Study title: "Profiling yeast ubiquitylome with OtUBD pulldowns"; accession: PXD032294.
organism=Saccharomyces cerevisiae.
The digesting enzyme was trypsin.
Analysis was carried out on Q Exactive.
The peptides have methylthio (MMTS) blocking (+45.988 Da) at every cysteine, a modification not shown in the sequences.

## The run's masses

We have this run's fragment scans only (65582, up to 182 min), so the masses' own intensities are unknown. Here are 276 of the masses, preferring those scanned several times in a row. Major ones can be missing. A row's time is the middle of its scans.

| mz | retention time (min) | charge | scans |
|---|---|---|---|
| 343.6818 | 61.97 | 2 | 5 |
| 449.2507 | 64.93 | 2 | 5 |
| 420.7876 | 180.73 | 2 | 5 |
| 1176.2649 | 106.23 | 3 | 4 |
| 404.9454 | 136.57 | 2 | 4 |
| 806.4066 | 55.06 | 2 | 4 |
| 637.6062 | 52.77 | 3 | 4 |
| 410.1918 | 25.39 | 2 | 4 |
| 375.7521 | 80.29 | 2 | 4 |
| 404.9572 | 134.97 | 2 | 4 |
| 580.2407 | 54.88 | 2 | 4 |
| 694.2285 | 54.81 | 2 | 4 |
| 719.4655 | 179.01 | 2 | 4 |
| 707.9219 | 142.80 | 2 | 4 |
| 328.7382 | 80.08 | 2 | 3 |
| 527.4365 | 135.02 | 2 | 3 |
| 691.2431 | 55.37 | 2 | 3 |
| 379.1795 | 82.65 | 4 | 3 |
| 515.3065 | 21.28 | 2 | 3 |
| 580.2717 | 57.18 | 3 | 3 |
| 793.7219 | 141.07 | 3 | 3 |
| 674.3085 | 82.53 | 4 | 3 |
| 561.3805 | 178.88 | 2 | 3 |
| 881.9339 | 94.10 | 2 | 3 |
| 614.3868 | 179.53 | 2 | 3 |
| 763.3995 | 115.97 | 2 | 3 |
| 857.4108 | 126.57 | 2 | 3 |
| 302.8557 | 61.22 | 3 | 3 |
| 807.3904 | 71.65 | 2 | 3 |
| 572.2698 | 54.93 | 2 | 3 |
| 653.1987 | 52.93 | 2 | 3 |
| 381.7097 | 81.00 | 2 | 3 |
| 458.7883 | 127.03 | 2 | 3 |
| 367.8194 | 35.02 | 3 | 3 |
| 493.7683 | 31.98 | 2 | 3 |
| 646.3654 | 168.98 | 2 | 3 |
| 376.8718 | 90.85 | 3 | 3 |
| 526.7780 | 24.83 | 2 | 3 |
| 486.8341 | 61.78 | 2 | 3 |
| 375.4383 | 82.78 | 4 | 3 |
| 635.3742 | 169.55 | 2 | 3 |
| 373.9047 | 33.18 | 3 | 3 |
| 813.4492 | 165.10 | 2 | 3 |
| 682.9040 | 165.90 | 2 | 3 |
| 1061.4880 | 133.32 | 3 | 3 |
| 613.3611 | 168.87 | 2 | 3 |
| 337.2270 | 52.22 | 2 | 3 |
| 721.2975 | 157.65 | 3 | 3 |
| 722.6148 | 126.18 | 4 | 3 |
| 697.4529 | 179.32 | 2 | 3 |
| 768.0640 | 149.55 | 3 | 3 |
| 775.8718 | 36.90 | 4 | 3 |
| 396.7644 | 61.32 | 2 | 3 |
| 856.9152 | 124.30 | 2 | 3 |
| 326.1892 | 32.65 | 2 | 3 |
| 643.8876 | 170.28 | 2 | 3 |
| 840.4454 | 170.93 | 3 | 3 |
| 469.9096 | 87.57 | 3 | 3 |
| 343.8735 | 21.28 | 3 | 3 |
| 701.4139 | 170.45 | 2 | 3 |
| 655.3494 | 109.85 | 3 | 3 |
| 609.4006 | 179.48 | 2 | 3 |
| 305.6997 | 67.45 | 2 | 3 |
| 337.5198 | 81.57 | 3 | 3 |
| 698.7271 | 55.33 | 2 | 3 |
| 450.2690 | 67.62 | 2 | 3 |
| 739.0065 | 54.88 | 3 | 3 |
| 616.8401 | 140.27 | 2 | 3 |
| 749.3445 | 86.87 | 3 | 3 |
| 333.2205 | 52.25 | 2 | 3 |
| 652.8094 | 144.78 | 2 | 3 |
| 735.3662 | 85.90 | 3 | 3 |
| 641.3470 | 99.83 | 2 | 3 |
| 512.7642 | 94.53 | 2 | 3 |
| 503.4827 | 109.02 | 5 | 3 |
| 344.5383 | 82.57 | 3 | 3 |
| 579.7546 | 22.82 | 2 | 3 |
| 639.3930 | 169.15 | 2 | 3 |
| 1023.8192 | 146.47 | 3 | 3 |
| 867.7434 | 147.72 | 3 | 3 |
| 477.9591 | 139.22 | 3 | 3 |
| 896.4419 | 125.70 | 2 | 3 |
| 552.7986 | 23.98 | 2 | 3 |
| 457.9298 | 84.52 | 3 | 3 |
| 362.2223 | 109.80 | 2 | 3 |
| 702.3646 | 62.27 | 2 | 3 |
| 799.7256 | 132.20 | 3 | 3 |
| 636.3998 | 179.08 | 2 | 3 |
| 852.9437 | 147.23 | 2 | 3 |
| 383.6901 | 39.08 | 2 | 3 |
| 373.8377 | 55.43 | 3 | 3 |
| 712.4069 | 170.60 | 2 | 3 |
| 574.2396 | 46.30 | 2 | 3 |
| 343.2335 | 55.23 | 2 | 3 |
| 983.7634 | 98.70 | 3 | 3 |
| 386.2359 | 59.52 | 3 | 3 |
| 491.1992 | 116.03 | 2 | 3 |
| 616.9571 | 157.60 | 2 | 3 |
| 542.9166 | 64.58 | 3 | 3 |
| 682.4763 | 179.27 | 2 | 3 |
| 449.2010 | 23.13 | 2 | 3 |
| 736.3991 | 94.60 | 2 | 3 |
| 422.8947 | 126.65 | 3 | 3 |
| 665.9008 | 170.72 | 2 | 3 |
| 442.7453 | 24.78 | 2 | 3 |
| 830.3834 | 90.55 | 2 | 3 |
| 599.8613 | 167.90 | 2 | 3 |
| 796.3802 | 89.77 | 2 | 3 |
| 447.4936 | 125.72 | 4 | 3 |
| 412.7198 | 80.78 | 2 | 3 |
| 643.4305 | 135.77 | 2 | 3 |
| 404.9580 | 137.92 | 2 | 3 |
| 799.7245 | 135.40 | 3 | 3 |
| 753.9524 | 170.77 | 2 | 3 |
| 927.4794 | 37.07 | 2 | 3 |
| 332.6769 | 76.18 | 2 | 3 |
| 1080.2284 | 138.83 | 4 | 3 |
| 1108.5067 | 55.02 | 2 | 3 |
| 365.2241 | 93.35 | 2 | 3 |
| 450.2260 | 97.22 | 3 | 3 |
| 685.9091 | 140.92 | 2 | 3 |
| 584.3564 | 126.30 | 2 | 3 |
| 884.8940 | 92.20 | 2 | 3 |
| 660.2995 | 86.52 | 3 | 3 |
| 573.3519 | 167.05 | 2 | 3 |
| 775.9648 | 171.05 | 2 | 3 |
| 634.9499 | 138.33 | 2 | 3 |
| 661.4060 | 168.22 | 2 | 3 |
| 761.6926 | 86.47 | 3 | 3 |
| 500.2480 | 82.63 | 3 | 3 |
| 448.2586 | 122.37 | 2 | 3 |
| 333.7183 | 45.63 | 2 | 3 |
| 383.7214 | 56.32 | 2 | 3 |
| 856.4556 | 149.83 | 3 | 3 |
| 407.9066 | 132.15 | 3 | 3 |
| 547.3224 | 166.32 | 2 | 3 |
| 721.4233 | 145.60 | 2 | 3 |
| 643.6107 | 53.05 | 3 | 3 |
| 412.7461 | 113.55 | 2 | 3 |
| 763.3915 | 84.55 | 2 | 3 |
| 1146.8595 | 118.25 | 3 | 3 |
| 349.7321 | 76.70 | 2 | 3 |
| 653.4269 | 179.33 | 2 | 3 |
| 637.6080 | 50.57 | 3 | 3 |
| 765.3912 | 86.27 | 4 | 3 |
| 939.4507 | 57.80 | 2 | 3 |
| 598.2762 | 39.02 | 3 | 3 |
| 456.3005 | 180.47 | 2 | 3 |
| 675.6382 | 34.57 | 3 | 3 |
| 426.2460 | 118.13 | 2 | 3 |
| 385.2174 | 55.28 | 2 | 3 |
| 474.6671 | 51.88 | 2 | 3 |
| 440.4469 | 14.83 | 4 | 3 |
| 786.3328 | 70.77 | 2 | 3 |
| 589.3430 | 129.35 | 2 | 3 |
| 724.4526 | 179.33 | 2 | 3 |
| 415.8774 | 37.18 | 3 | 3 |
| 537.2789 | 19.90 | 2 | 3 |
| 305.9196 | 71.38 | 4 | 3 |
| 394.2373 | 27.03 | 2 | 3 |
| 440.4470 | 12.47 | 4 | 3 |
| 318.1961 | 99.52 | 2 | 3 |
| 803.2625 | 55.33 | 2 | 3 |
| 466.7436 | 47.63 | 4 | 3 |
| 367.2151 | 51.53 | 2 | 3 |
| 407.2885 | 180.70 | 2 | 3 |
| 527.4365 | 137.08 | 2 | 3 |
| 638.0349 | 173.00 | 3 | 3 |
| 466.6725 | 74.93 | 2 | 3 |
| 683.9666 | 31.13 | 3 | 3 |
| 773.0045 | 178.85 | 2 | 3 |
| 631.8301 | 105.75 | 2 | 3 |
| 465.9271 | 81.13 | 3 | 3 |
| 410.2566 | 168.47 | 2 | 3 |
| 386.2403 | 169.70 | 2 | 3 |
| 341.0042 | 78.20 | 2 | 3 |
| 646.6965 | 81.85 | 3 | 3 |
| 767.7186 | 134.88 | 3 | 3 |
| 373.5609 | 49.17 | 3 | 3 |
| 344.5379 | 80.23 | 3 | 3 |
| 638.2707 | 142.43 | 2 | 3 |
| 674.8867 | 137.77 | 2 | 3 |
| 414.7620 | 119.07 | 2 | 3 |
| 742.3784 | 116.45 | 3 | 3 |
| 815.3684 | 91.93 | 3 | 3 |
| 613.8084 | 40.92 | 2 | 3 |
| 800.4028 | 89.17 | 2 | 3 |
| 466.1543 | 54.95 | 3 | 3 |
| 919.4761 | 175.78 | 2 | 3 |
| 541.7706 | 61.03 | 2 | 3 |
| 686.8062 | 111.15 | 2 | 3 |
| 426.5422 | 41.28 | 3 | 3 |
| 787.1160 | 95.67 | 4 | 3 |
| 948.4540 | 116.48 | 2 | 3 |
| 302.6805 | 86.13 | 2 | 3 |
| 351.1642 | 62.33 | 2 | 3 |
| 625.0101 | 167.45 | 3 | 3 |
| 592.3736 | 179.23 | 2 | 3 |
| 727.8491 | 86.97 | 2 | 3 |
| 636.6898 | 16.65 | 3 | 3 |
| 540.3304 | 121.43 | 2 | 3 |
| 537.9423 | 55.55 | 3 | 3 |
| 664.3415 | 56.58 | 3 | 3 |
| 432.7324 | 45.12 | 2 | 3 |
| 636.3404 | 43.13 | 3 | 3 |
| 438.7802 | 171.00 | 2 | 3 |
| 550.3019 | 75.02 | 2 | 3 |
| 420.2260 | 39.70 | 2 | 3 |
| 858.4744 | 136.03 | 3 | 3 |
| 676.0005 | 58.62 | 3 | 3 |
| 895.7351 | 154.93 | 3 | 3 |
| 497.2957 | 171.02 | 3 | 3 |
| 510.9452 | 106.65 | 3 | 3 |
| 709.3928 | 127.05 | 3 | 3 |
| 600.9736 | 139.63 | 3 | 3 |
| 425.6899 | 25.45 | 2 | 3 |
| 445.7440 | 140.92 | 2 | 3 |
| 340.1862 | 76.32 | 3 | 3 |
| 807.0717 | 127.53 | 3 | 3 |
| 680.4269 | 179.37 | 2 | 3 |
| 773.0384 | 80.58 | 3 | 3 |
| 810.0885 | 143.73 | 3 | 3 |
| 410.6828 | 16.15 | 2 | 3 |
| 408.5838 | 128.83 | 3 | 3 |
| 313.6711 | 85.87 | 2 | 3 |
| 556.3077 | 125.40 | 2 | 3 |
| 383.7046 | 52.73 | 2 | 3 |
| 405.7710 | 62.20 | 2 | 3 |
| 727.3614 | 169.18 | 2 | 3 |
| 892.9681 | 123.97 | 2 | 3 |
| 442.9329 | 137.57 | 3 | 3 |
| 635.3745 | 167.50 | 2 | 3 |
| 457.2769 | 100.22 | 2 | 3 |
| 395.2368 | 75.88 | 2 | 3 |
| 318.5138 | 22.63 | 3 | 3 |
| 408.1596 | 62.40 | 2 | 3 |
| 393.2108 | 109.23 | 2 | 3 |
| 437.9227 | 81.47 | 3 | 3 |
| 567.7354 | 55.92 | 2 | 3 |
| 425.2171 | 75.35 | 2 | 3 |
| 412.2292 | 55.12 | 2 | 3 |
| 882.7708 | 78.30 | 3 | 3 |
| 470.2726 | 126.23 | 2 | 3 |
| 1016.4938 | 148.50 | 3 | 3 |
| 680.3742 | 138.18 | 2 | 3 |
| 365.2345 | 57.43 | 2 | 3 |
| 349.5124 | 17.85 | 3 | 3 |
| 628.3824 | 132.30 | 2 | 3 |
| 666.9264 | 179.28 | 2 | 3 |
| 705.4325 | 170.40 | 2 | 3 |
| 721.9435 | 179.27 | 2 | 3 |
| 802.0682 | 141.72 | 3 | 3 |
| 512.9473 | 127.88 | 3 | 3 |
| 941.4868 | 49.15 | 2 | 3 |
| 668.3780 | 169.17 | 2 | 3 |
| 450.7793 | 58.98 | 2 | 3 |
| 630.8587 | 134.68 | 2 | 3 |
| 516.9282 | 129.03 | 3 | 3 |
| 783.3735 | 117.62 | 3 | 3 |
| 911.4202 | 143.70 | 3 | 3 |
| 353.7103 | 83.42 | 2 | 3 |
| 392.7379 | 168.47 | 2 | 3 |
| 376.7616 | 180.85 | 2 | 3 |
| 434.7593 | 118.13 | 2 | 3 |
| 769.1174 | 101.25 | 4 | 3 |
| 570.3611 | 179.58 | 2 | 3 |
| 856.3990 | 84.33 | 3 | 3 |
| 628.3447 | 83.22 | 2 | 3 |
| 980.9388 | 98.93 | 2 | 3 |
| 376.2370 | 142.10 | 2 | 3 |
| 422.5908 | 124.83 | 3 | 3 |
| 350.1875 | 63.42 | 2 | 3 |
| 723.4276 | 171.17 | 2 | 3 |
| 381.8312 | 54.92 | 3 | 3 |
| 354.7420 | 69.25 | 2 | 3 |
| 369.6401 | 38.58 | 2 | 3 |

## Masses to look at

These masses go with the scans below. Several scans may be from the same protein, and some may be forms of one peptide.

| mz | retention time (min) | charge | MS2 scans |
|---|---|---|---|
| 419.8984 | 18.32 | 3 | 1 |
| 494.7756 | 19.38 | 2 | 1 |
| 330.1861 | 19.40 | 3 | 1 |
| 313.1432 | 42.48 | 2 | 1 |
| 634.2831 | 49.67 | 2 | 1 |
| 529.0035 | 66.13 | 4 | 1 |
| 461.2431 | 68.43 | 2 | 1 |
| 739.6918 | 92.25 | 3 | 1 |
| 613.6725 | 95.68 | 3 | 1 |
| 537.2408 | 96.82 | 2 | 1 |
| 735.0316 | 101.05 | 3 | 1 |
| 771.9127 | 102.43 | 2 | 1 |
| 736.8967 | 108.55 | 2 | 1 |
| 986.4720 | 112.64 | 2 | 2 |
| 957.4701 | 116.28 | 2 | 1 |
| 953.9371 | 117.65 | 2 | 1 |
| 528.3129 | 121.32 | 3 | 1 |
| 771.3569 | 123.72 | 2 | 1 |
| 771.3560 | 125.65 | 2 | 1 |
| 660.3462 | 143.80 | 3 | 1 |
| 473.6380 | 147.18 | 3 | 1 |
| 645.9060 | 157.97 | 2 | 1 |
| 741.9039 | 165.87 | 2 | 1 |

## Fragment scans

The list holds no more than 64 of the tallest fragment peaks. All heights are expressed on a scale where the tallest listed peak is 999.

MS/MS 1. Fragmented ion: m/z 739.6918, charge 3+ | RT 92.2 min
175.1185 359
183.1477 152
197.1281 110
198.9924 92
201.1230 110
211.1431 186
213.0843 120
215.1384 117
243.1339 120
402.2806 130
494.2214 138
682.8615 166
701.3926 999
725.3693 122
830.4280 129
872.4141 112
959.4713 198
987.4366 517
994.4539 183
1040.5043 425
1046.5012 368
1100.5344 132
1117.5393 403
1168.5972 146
Possible sequences:
#1 AALNHFAM[Oxidation]DIASEEPSDKVR, high, 99%
Protein: Benzil reductase ((S)-benzoin forming) IRC24 (IRC24, P40580)
Fragment assignments: y1+ = 175.1185 | y3+ = 402.2806 | b9++ = 494.2214 | y6+ = 701.3926 | b7+ = 725.3693 | y7+ = 830.4280 | b8+ = 872.4141 | y8+ = 959.4713 | b9+ = 987.4366 | y9+ = 1046.5012 | b10+ = 1100.5344 | y10+ = 1117.5393

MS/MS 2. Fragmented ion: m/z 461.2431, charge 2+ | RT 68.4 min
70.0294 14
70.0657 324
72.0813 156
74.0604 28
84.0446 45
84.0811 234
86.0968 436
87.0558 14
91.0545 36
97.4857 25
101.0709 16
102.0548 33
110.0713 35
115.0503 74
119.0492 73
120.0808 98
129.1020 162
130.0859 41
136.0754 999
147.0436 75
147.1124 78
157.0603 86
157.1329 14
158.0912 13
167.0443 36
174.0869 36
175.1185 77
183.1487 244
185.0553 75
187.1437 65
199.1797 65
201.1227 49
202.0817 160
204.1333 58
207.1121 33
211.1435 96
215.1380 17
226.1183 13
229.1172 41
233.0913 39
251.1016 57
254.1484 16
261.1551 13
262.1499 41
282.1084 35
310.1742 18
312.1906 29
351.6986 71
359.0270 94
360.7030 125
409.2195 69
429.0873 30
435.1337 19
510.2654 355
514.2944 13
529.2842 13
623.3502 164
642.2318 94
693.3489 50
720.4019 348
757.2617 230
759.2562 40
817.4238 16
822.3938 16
Possible sequences:
#1 SNPLTFSR, high, 99%
Protein: Vacuolar membrane protease (PFF1, P38244) (or a close relative)
Fragment assignments: imm. P = 70.0657 | imm. T = 74.0604 | imm. L/I = 86.0968 | imm. N = 87.0558 | imm. F = 120.0808 | y1-NH3+ = 158.0912 | a2+ = 174.0869 | y1+ = 175.1185 | b2-NH3+ = 185.0553 | b2+ = 202.0817 | y2+ = 262.1499 | b3-NH3+ = 282.1084 | int PLT = 312.1906 | y6-H2O++ = 351.6986 | y6++ = 360.7030 | y3+ = 409.2195 | y4+ = 510.2654 | y5+ = 623.3502 | y6+ = 720.4019 | y7-NH3+ = 817.4238

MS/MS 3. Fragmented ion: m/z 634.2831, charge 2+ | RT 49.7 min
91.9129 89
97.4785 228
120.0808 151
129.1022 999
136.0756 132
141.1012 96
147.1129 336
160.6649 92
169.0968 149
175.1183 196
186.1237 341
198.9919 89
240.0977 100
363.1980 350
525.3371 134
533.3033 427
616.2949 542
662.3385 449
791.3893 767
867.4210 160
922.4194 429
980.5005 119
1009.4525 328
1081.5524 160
Possible sequences:
#1 GSNSMEEGLSTR, high, 99%
Protein: Vacuolar membrane protease (PFF1, P38244) (or a close relative)
Fragment assignments: y1+ = 175.1183 | y3+ = 363.1980 | y5+ = 533.3033 | y6+ = 662.3385 | y7+ = 791.3893 | y8+ = 922.4194 | y9+ = 1009.4525

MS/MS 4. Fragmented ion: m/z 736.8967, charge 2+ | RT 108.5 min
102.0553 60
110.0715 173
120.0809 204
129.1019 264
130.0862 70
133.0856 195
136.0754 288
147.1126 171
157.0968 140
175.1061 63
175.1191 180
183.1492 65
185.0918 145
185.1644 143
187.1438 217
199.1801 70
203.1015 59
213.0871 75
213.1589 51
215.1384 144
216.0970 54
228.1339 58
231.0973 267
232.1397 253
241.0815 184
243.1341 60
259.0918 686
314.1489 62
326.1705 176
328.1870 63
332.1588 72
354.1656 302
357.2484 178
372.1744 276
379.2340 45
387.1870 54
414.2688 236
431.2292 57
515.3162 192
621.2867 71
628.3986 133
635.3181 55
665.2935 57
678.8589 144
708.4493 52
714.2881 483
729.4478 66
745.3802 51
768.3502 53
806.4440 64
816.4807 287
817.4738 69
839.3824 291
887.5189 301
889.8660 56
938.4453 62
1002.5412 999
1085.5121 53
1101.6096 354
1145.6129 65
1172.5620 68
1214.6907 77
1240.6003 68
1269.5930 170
Possible sequences:
#1 EELVDASTLTGPIK, high, 99%
Protein: Protein SDA1 (SDA1, P53313)
Fragment assignments: a1+ = 102.0553 | y1-H2O+ = 129.1019 | y1-NH3+ = 130.0862 | y1+ = 147.1126 | int LV-CO = 185.1644 | int TL-CO = 187.1438 | int LV = 213.1589 | int TL = 215.1384 | a2+ = 231.0973 | b2-H2O+ = 241.0815 | int EL = 243.1341 | b2+ = 259.0918 | int LVD = 328.1870 | b3-H2O+ = 354.1656 | y3+ = 357.2484 | b3+ = 372.1744 | y4+ = 414.2688 | y5+ = 515.3162 | y6+ = 628.3986 | y7+ = 729.4478 | y8+ = 816.4807 | y9+ = 887.5189 | y10+ = 1002.5412 | y11+ = 1101.6096 | y12+ = 1214.6907

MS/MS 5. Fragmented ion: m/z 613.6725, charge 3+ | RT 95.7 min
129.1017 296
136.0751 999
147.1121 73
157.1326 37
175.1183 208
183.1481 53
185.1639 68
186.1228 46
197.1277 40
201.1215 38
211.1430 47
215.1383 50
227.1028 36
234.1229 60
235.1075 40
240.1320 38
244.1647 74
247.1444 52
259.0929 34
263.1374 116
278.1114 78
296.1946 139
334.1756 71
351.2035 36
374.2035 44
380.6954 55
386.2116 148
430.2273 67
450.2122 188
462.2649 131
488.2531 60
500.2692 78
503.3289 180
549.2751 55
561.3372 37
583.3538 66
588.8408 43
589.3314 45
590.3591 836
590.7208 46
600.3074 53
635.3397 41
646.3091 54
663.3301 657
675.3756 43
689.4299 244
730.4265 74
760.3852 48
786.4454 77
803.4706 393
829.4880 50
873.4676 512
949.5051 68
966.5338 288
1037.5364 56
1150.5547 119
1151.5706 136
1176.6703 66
Possible sequences:
#1 KEEIYPLYNVSSLRK, high, 99%
Protein: tRNA (guanine-N(7)-)-methyltransferase non-catalytic subunit TRM82 (TRM82, Q03774)
Fragment assignments: y1-H2O+ = 129.1017 | imm. Y = 136.0751 | y1+ = 147.1121 | int PL-CO = 183.1481 | int SL = 201.1215 | int PL = 211.1430 | b2-H2O+ = 240.1320 | int EE = 259.0929 | int YN = 278.1114 | int IYP = 374.2035 | b6++ = 380.6954 | b4+ = 500.2692 | y4+ = 503.3289 | y10++ = 588.8408 | y5+ = 590.3591 | a5+ = 635.3397 | b5-NH3+ = 646.3091 | b5+ = 663.3301 | y6+ = 689.4299 | b6+ = 760.3852 | y7-NH3+ = 786.4454 | y7+ = 803.4706 | b7+ = 873.4676 | y8-NH3+ = 949.5051 | y8+ = 966.5338 | y10+ = 1176.6703

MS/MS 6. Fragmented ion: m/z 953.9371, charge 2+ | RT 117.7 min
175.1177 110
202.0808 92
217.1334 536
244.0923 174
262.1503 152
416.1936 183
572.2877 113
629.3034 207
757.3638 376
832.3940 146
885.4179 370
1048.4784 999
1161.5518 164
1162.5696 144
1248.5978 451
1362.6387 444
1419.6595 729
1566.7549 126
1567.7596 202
Possible sequences:
#1 ENPFGNSIYQQGFYSR, high, 99%
Protein: Vacuolar membrane protease (PFF1, P38244) (or a close relative)
Fragment assignments: y1+ = 175.1177 | int NS = 202.0808 | b2+ = 244.0923 | y2+ = 262.1503 | int NPFG = 416.1936 | y5+ = 629.3034 | y6+ = 757.3638 | y14++ = 832.3940 | y7+ = 885.4179 | y8+ = 1048.4784 | y10+ = 1248.5978 | y11+ = 1362.6387 | y12+ = 1419.6595

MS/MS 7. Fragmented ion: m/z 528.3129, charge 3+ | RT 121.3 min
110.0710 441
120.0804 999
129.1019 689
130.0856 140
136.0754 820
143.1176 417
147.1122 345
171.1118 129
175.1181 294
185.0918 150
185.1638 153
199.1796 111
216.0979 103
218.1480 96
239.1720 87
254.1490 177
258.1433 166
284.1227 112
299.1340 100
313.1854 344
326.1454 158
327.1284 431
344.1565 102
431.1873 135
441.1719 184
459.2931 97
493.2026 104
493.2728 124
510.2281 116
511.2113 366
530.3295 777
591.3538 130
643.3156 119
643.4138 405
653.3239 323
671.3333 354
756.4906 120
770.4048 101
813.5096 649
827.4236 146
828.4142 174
Possible sequences:
#1 KAPGQ[Deamidated]STVGLLAQLAK, fairly high, 90%
Protein: Mitochondrial phosphate carrier protein (MIR1, P23641)
Fragment assignments: y1-H2O+ = 129.1019 | y1-NH3+ = 130.0856 | y1+ = 147.1122 | y2+ = 218.1480 | int TVG = 258.1433 | int PGQ[Deamidated] = 284.1227 | int LAQ = 313.1854 | y4+ = 459.2931 | y5+ = 530.3295 | y6+ = 643.4138 | b7-H2O+ = 653.3239 | b7+ = 671.3333 | y7+ = 756.4906 | b8+ = 770.4048 | y8+ = 813.5096 | b9+ = 827.4236

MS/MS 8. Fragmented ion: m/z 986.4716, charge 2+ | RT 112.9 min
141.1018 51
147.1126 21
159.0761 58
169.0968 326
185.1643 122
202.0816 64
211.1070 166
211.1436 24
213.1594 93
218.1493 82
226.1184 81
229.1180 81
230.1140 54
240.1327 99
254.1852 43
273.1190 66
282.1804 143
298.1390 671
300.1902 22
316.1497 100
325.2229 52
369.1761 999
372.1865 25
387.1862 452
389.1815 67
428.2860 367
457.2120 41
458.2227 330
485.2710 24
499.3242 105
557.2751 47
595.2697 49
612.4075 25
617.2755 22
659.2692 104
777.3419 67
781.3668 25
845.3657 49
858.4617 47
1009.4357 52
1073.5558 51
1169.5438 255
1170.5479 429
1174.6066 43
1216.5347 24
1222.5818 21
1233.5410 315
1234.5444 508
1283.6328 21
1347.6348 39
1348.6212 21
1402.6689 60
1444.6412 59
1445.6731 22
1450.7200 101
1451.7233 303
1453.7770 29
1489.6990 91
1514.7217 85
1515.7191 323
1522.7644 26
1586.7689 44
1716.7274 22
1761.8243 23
Possible sequences:
#1 [Acetyl]-SVSAAPAIPQYSVSDYM[Oxidation]K, high, 99%
Protein: Mitochondrial phosphate carrier protein (MIR1, P23641)
Fragment assignments: int AP-CO = 141.1018 | y1+ = 147.1126 | int SA = 159.0761 | int AP = 169.0968 | b2-H2O+ = 211.1070 | int IP = 211.1436 | int PQ = 226.1184 | b2+ = 229.1180 | int SAA = 230.1140 | int AAP = 240.1327 | int PAI = 282.1804 | b3-H2O+ = 298.1390 | b3+ = 316.1497 | b4-H2O+ = 369.1761 | b4+ = 387.1862 | int PQY = 389.1815 | y3+ = 457.2120 | b5+ = 458.2227 | y5-CH4SO+ = 595.2697 | y10++ = 617.2755 | y5+ = 659.2692 | y7-CH4SO+ = 781.3668 | y7+ = 845.3657 | y10-CH4SO+ = 1169.5438 | y10+ = 1233.5410 | y13-CH4SO+ = 1450.7200 | y13+ = 1514.7217 | b15+ = 1515.7191 | b17-CH4SO+ = 1761.8243

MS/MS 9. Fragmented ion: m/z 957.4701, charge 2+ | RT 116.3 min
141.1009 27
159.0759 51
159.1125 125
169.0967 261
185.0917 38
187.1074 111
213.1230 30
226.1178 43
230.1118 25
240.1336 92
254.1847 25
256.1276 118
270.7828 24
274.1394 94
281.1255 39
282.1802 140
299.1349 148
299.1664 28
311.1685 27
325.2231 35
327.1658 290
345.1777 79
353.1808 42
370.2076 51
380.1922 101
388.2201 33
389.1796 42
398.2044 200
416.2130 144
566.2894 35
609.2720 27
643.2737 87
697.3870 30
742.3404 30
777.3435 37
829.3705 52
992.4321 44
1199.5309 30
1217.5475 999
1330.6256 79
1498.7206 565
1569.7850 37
Possible sequences:
#1 SVSAAPAIPQYSVSDYMK, high, 99%
Protein: Mitochondrial phosphate carrier protein (MIR1, P23641)
Fragment assignments: int SA = 159.0759 | a2+ = 159.1125 | b2-H2O+ = 169.0967 | b2+ = 187.1074 | int PQ = 226.1178 | int SAA = 230.1118 | int AAP = 240.1336 | b3-H2O+ = 256.1276 | b3+ = 274.1394 | int PAI = 282.1802 | int AAPA = 311.1685 | b4-H2O+ = 327.1658 | b4+ = 345.1777 | a5+ = 388.2201 | int PQY = 389.1796 | b5-H2O+ = 398.2044 | b5+ = 416.2130 | b7-H2O+ = 566.2894 | y10++ = 609.2720 | y5+ = 643.2737 | b8+ = 697.3870 | y6+ = 742.3404 | y7+ = 829.3705 | y8+ = 992.4321 | y10-H2O+ = 1199.5309 | y10+ = 1217.5475 | y11+ = 1330.6256 | y13+ = 1498.7206

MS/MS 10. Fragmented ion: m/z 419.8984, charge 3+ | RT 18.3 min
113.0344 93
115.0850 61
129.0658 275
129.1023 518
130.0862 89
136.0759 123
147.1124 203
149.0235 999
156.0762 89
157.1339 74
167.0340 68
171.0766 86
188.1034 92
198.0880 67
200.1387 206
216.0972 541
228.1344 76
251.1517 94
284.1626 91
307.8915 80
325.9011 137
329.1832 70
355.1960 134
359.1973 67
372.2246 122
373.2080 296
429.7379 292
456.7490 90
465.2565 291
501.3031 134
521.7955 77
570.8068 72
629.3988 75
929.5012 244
Possible sequences:
#1 TNLAN[Deamidated]NKKPEK, fairly high, 90%
#2 TNLANN[Deamidated]KKPEK, very low, 10%
Protein: Protein GVP36 (GVP36, P40531)
Fragment assignments (first sequence): y1-H2O+ = 129.1023 | y1-NH3+ = 130.0862 | y1+ = 147.1124 | a2+ = 188.1034 | b2-H2O+ = 198.0880 | int NL-CO = 200.1387 | b2+ = 216.0972 | int NL = 228.1344 | y4++ = 251.1517 | b3+ = 329.1832 | y3-H2O+ = 355.1960 | y6++ = 372.2246 | y3+ = 373.2080 | y7++ = 429.7379 | y8-NH3++ = 456.7490 | y8++ = 465.2565 | y4+ = 501.3031 | y9++ = 521.7955 | y5+ = 629.3988 | y8+ = 929.5012

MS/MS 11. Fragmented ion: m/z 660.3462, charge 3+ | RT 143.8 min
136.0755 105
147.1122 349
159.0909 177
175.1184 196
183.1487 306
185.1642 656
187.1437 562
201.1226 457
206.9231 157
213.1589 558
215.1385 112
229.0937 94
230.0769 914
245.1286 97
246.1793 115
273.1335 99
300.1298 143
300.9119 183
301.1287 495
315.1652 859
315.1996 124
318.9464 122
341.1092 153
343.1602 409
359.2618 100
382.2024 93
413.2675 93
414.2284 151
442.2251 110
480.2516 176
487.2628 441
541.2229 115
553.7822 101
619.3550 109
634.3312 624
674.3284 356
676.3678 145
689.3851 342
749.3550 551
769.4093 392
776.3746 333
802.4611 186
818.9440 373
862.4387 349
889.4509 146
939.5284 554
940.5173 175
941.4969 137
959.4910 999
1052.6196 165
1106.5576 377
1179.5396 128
Possible sequences:
#1 GGDIVWNNALHLSNELVK, fairly high, 90%
Protein: GPI transamidase component GPI17 (GPI17, Q04080)
Fragment assignments: y1+ = 147.1122 | imm. W = 159.0909 | b3+ = 230.0769 | y2+ = 246.1793 | int NNA = 300.1298 | a4+ = 315.1652 | b4+ = 343.1602 | y3+ = 359.2618 | b5+ = 442.2251 | y11++ = 619.3550 | y12++ = 676.3678 | y6+ = 689.3851 | y13++ = 769.4093 | y7+ = 802.4611 | y14++ = 818.9440 | y8+ = 939.5284 | y9+ = 1052.6196

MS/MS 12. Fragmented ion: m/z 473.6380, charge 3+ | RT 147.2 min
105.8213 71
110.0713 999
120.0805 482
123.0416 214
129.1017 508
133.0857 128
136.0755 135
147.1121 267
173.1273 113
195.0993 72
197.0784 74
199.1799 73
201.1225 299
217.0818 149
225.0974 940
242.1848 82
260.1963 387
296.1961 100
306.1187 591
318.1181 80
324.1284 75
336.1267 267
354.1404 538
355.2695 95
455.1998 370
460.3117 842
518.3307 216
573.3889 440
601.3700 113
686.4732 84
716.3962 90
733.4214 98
Possible sequences:
#1 KIIYTNLISLLK, high, 99%
Protein: Protein SDA1 (SDA1, P53313)
Fragment assignments: y1-H2O+ = 129.1017 | imm. Y = 136.0755 | y1+ = 147.1121 | b2+ = 242.1848 | y2+ = 260.1963 | b3+ = 355.2695 | y4+ = 460.3117 | b4+ = 518.3307 | y5+ = 573.3889 | b5-H2O+ = 601.3700 | y6+ = 686.4732 | b6-NH3+ = 716.3962 | b6+ = 733.4214

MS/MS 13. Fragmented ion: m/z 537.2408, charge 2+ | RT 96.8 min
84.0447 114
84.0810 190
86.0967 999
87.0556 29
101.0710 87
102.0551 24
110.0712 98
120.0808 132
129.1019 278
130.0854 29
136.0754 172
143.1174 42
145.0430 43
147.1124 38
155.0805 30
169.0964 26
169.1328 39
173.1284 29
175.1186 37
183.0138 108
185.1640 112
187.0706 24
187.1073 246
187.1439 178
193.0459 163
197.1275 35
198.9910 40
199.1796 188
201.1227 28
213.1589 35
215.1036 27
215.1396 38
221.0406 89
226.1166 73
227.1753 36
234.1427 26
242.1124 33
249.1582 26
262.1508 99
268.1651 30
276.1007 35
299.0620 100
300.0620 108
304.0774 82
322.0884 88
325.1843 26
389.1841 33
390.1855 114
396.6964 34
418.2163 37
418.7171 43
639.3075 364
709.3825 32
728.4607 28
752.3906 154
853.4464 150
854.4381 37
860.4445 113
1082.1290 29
Possible sequences:
#1 ACTLTFESR, high, 99%
Protein: Vacuolar membrane protease (PFF1, P38244) (or a close relative)
Fragment assignments: imm. E-H2O = 84.0447 | imm. L/I = 86.0967 | imm. E = 102.0551 | imm. F = 120.0808 | y1+ = 175.1186 | int TL-CO = 187.1439 | a2+ = 193.0459 | int TL-H2O = 197.1275 | int TL = 215.1396 | b2+ = 221.0406 | y2+ = 262.1508 | b3-H2O+ = 304.0774 | b3+ = 322.0884 | y7-H2O++ = 418.2163 | y5+ = 639.3075 | y6+ = 752.3906 | y7+ = 853.4464

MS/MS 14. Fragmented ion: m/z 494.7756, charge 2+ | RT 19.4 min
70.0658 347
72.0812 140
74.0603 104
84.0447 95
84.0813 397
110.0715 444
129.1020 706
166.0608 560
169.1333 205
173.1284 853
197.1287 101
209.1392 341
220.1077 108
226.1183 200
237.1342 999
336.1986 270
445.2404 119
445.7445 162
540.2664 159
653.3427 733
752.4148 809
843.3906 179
Possible sequences:
#1 VHVLHNNR, high, 99%
Protein: Vacuolar membrane protease (PFF1, P38244) (or a close relative)
Fragment assignments: imm. V = 72.0812 | imm. H = 110.0715 | a2+ = 209.1392 | b2+ = 237.1342 | b3+ = 336.1986 | y7++ = 445.2404 | y4+ = 540.2664 | y5+ = 653.3427 | y6+ = 752.4148

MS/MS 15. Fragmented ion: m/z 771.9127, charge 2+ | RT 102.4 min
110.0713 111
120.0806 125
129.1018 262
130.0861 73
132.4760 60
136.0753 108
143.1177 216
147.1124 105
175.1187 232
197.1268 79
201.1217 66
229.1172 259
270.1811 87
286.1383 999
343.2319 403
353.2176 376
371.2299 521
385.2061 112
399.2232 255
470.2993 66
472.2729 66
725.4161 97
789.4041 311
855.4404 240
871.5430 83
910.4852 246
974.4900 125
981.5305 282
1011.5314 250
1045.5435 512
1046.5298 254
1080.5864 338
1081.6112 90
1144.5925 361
Possible sequences:
#1 LDGIVANAGM[Oxidation]LEPVK, high, 99%
Protein: Benzil reductase ((S)-benzoin forming) IRC24 (IRC24, P40580)
Fragment assignments: y1-H2O+ = 129.1018 | y1-NH3+ = 130.0861 | y1+ = 147.1124 | int PV = 197.1268 | a2+ = 201.1217 | b2+ = 229.1172 | int GIV = 270.1811 | b3+ = 286.1383 | y3+ = 343.2319 | a4+ = 371.2299 | int DGIV = 385.2061 | b4+ = 399.2232 | y4+ = 472.2729 | y7-CH4SO+ = 725.4161 | y7+ = 789.4041 | y9+ = 974.4900 | y10-CH4SO+ = 981.5305 | y10+ = 1045.5435 | y11+ = 1144.5925

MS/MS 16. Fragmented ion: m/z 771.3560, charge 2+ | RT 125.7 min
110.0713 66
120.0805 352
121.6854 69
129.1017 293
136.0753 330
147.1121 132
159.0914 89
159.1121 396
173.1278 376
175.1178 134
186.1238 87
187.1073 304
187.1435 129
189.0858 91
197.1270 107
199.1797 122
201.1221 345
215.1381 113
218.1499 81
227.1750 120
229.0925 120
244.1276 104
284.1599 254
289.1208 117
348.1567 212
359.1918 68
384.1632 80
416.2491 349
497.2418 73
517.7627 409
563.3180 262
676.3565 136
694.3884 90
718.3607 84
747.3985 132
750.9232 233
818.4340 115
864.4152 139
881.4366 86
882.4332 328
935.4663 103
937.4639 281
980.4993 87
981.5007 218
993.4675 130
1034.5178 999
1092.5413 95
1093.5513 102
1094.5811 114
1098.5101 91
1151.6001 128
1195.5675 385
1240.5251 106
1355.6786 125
Possible sequences:
#1 STLGCPPTIEIGGGGH, fairly high, 90%
Protein: Mitochondrial phosphate carrier protein (MIR1, P23641)
Fragment assignments: imm. H = 110.0713 | b2+ = 189.0858 | int GGGG = 229.0925 | b3-H2O+ = 284.1599 | b4+ = 359.1918 | y5+ = 384.1632 | y6+ = 497.2418 | y11++ = 517.7627 | y10+ = 937.4639 | y11+ = 1034.5178 | y13+ = 1240.5251

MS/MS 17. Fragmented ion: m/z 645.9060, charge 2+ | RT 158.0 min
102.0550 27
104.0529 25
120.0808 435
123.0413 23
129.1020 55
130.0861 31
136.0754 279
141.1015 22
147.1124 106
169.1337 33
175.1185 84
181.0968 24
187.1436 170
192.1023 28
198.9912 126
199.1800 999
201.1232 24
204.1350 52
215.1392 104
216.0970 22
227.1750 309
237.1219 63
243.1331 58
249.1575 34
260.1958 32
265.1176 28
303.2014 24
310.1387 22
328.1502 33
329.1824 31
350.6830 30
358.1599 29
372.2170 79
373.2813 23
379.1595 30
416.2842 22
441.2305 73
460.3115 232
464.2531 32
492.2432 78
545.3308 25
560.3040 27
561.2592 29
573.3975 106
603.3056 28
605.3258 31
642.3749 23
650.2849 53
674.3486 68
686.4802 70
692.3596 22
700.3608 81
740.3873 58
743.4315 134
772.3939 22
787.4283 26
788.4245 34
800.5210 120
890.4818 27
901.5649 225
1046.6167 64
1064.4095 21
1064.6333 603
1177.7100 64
Relative to scan 12, the neutral mass is about 128.09 Da lighter. The peaks in common include scan 12's y1+, y2+, y4+, y5+ and y6+. Shifted by that mass: that scan's b3+ to 227.1750 (b2+ here), b6+ to 605.3258 (b5+ here).
Possible sequences:
#1 IIYTNLISLLK, high, 99%
Protein: Protein SDA1 (SDA1, P53313)
Fragment assignments: y1-H2O+ = 129.1020 | y1-NH3+ = 130.0861 | imm. Y = 136.0754 | y1+ = 147.1124 | a2+ = 199.1800 | int IS = 201.1232 | int TN = 216.0970 | b2+ = 227.1750 | int YT-CO = 237.1219 | y2+ = 260.1958 | int YT = 265.1176 | int TNL = 329.1824 | y3+ = 373.2813 | int YTN = 379.1595 | y4+ = 460.3115 | int IYTN = 492.2432 | y5+ = 573.3975 | b5+ = 605.3258 | y6+ = 686.4802 | y7+ = 800.5210 | y8+ = 901.5649 | y9-H2O+ = 1046.6167 | y9+ = 1064.6333 | y10+ = 1177.7100

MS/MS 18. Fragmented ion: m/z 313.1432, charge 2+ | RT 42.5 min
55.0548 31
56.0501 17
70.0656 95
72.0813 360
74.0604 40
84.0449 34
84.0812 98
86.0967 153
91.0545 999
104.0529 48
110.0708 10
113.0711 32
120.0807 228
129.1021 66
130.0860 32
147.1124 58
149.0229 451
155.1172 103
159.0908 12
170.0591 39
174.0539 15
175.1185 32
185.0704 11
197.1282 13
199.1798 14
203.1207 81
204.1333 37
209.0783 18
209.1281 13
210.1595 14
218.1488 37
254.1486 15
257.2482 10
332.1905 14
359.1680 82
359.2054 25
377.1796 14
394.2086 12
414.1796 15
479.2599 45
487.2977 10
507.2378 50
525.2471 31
Possible sequences: no confident match

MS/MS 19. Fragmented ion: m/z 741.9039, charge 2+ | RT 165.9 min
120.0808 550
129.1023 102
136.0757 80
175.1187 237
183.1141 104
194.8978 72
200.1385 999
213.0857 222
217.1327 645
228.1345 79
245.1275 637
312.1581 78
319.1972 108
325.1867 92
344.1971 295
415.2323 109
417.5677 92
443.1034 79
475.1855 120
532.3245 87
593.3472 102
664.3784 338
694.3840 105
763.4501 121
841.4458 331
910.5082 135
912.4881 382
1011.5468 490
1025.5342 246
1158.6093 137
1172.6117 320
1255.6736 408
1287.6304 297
Possible sequences:
#1 NLPFVAFFVEATK, high, 99%
Protein: tRNA (guanine-N(7)-)-methyltransferase non-catalytic subunit TRM82 (TRM82, Q03774)
Fragment assignments: imm. F = 120.0808 | y1-H2O+ = 129.1023 | a2+ = 200.1385 | int PF-CO = 217.1327 | b2+ = 228.1345 | int PF = 245.1275 | y3+ = 319.1972 | b3+ = 325.1867 | int PFV = 344.1971 | int PFVA = 415.2323 | y6+ = 694.3840 | y7+ = 841.4458 | y8+ = 912.4881 | y9+ = 1011.5468 | y10+ = 1158.6093 | y11+ = 1255.6736

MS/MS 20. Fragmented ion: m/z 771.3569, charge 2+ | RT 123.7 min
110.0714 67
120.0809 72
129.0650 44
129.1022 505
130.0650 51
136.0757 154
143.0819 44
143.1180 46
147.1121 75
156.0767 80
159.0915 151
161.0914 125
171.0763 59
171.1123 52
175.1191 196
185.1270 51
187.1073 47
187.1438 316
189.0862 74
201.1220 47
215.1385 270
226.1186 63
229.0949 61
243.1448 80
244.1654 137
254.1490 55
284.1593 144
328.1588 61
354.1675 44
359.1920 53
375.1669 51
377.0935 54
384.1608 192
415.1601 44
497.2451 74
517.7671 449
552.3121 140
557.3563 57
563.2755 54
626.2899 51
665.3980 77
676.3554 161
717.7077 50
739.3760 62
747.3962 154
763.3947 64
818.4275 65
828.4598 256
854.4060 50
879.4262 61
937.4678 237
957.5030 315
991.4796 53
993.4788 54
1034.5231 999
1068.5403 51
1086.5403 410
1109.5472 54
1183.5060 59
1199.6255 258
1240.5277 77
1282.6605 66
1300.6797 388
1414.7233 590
The same precursor as scan 16, but 2 min earlier. The peaks in common include scan 16's b2+, b4+, y5+, y6+, y10+, y11+, y11++ and y13+.
Possible sequences:
#1 STLGCPPTIEIGGGGH, high, 99%
Protein: Mitochondrial phosphate carrier protein (MIR1, P23641)
Fragment assignments: imm. H = 110.0714 | y1+ = 156.0767 | a2+ = 161.0914 | b2-H2O+ = 171.0763 | b2+ = 189.0862 | b3-H2O+ = 284.1593 | b4+ = 359.1920 | y5+ = 384.1608 | y6+ = 497.2451 | y11++ = 517.7671 | y7+ = 626.2899 | y8+ = 739.3760 | y10+ = 937.4678 | y11+ = 1034.5231 | y12+ = 1183.5060 | y13+ = 1240.5277

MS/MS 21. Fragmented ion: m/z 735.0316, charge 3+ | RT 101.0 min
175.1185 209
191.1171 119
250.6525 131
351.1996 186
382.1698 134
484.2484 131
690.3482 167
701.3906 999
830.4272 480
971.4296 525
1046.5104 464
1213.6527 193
Possible sequences:
#1 AALNHFAMDIASEEPSDKVR with an M+2 precursor, fairly high, 90%
Protein: Benzil reductase ((S)-benzoin forming) IRC24 (IRC24, P40580)
Fragment assignments: y1+ = 175.1185 | y6++ = 351.1996 | y6+ = 701.3906 | y7+ = 830.4272 | b9+ = 971.4296 | y9+ = 1046.5104

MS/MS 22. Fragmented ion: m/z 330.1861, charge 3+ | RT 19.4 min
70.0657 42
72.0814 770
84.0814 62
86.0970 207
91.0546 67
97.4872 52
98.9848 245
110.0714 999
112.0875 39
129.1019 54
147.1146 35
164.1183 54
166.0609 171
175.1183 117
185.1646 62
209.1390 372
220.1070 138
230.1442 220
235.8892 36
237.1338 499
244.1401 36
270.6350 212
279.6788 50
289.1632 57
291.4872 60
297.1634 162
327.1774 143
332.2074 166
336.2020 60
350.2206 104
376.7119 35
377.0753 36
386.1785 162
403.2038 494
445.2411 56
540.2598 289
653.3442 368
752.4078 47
The same neutral mass as scan 14, in a different charge state and at about the same time. Recurring here: that scan's b2+, b3+, y4+, y5+, y6+ and y7++.
Possible sequences:
#1 VHVLHNNR, high, 99%
Protein: Vacuolar membrane protease (PFF1, P38244) (or a close relative)
Fragment assignments: imm. V = 72.0814 | imm. L/I = 86.0970 | imm. H = 110.0714 | imm. R-NH3 = 112.0875 | y1+ = 175.1183 | a2+ = 209.1390 | b2+ = 237.1338 | y4++ = 270.6350 | y2+ = 289.1632 | y7+++ = 297.1634 | y5++ = 327.1774 | b3+ = 336.2020 | int HVL = 350.2206 | y6++ = 376.7119 | y3-NH3+ = 386.1785 | y3+ = 403.2038 | y7++ = 445.2411 | y4+ = 540.2598 | y5+ = 653.3442 | y6+ = 752.4078

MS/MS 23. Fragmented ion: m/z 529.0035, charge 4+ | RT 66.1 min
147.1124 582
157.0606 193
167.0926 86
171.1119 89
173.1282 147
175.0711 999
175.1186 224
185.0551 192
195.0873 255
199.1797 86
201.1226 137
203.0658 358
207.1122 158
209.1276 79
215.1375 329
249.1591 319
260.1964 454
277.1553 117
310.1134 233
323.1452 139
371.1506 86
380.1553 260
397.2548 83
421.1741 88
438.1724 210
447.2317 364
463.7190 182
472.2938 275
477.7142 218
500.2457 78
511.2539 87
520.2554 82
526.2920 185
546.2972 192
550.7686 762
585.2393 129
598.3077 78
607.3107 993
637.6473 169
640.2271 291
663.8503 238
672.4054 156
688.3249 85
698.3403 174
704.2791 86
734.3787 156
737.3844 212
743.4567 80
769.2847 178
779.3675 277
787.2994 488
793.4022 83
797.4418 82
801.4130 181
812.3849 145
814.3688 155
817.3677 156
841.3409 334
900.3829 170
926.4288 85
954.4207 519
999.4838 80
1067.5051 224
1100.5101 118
Possible sequences:
#1 DSDGHQFIITSDRDEHIK, high, 99%
Protein: tRNA (guanine-N(7)-)-methyltransferase non-catalytic subunit TRM82 (TRM82, Q03774)
Fragment assignments: y1+ = 147.1124 | int GH-CO = 167.0926 | a2+ = 175.0711 | b2-H2O+ = 185.0551 | int GH = 195.0873 | b2+ = 203.0658 | int IT = 215.1375 | y2+ = 260.1964 | int DGH = 310.1134 | int GHQ = 323.1452 | y3+ = 397.2548 | int DGHQ = 438.1724 | y8++ = 500.2457 | y4+ = 526.2920 | y9++ = 550.7686 | y10-H2O++ = 598.3077 | y10++ = 607.3107 | y16+++ = 637.6473 | b6+ = 640.2271 | y11++ = 663.8503 | y12++ = 737.3844 | b7-H2O+ = 769.2847 | b7+ = 787.2994 | y13++ = 801.4130 | b8+ = 900.3829 | y8+ = 999.4838

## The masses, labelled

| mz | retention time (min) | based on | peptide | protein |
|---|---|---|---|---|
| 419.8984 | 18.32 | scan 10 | TNLAN[Deamidated]NKKPEK (site uncertain) | GVP36 |
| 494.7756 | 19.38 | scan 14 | VHVLHNNR | PFF1 (or a close relative) |
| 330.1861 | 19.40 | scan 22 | VHVLHNNR | PFF1 (or a close relative) |
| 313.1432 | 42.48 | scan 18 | unassigned | - |
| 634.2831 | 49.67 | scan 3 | GSNSMEEGLSTR | PFF1 (or a close relative) |
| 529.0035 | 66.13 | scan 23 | DSDGHQFIITSDRDEHIK | TRM82 |
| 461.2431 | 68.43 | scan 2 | SNPLTFSR | PFF1 (or a close relative) |
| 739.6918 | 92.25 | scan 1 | AALNHFAM[Oxidation]DIASEEPSDKVR | IRC24 |
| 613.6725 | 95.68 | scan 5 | KEEIYPLYNVSSLRK | TRM82 |
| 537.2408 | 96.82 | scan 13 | ACTLTFESR | PFF1 (or a close relative) |
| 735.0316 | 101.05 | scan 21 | AALNHFAMDIASEEPSDKVR with an M+2 precursor | IRC24 |
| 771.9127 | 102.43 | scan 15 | LDGIVANAGM[Oxidation]LEPVK | IRC24 |
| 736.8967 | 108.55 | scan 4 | EELVDASTLTGPIK | SDA1 |
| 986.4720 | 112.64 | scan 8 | [Acetyl]-SVSAAPAIPQYSVSDYM[Oxidation]K | MIR1 |
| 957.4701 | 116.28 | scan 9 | SVSAAPAIPQYSVSDYMK | MIR1 |
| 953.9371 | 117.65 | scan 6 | ENPFGNSIYQQGFYSR | PFF1 (or a close relative) |
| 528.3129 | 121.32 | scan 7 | KAPGQ[Deamidated]STVGLLAQLAK | MIR1 |
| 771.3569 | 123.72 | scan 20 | STLGCPPTIEIGGGGH | MIR1 |
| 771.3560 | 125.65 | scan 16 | STLGCPPTIEIGGGGH | MIR1 |
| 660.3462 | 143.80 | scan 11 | GGDIVWNNALHLSNELVK | GPI17 |
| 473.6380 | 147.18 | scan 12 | KIIYTNLISLLK | SDA1 |
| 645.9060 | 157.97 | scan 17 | IIYTNLISLLK | SDA1 |
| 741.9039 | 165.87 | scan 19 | NLPFVAFFVEATK | TRM82 |

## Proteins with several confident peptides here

- Scans 1, 15 and 21: 2 peptides of Benzil reductase ((S)-benzoin forming) IRC24 (IRC24, P40580). These scans cover residues 80-94 and 162-181 of its 263 residues.
- Scans 2, 3, 6, 13, 14 and 22: 5 peptides of Vacuolar membrane protease (PFF1, P38244). These scans cover residues 254-269, 419-426, 605-616, 803-810 and 834-842 of its 976 residues. Each could also come from a close relative.
- Scans 4, 12 and 17: 3 peptides of Protein SDA1 (SDA1, P53313). These scans cover residues 178-189 and 672-685 of its 767 residues.
- Scans 5, 19 and 23: 3 peptides of tRNA (guanine-N(7)-)-methyltransferase non-catalytic subunit TRM82 (TRM82, Q03774). These scans cover residues 206-223, 318-330 and 424-438 of its 444 residues.
- Scans 7, 8, 9, 16 and 20: 3 peptides of Mitochondrial phosphate carrier protein (MIR1, P23641). These scans cover residues 2-19, 247-262 and 296-311 of its 311 residues.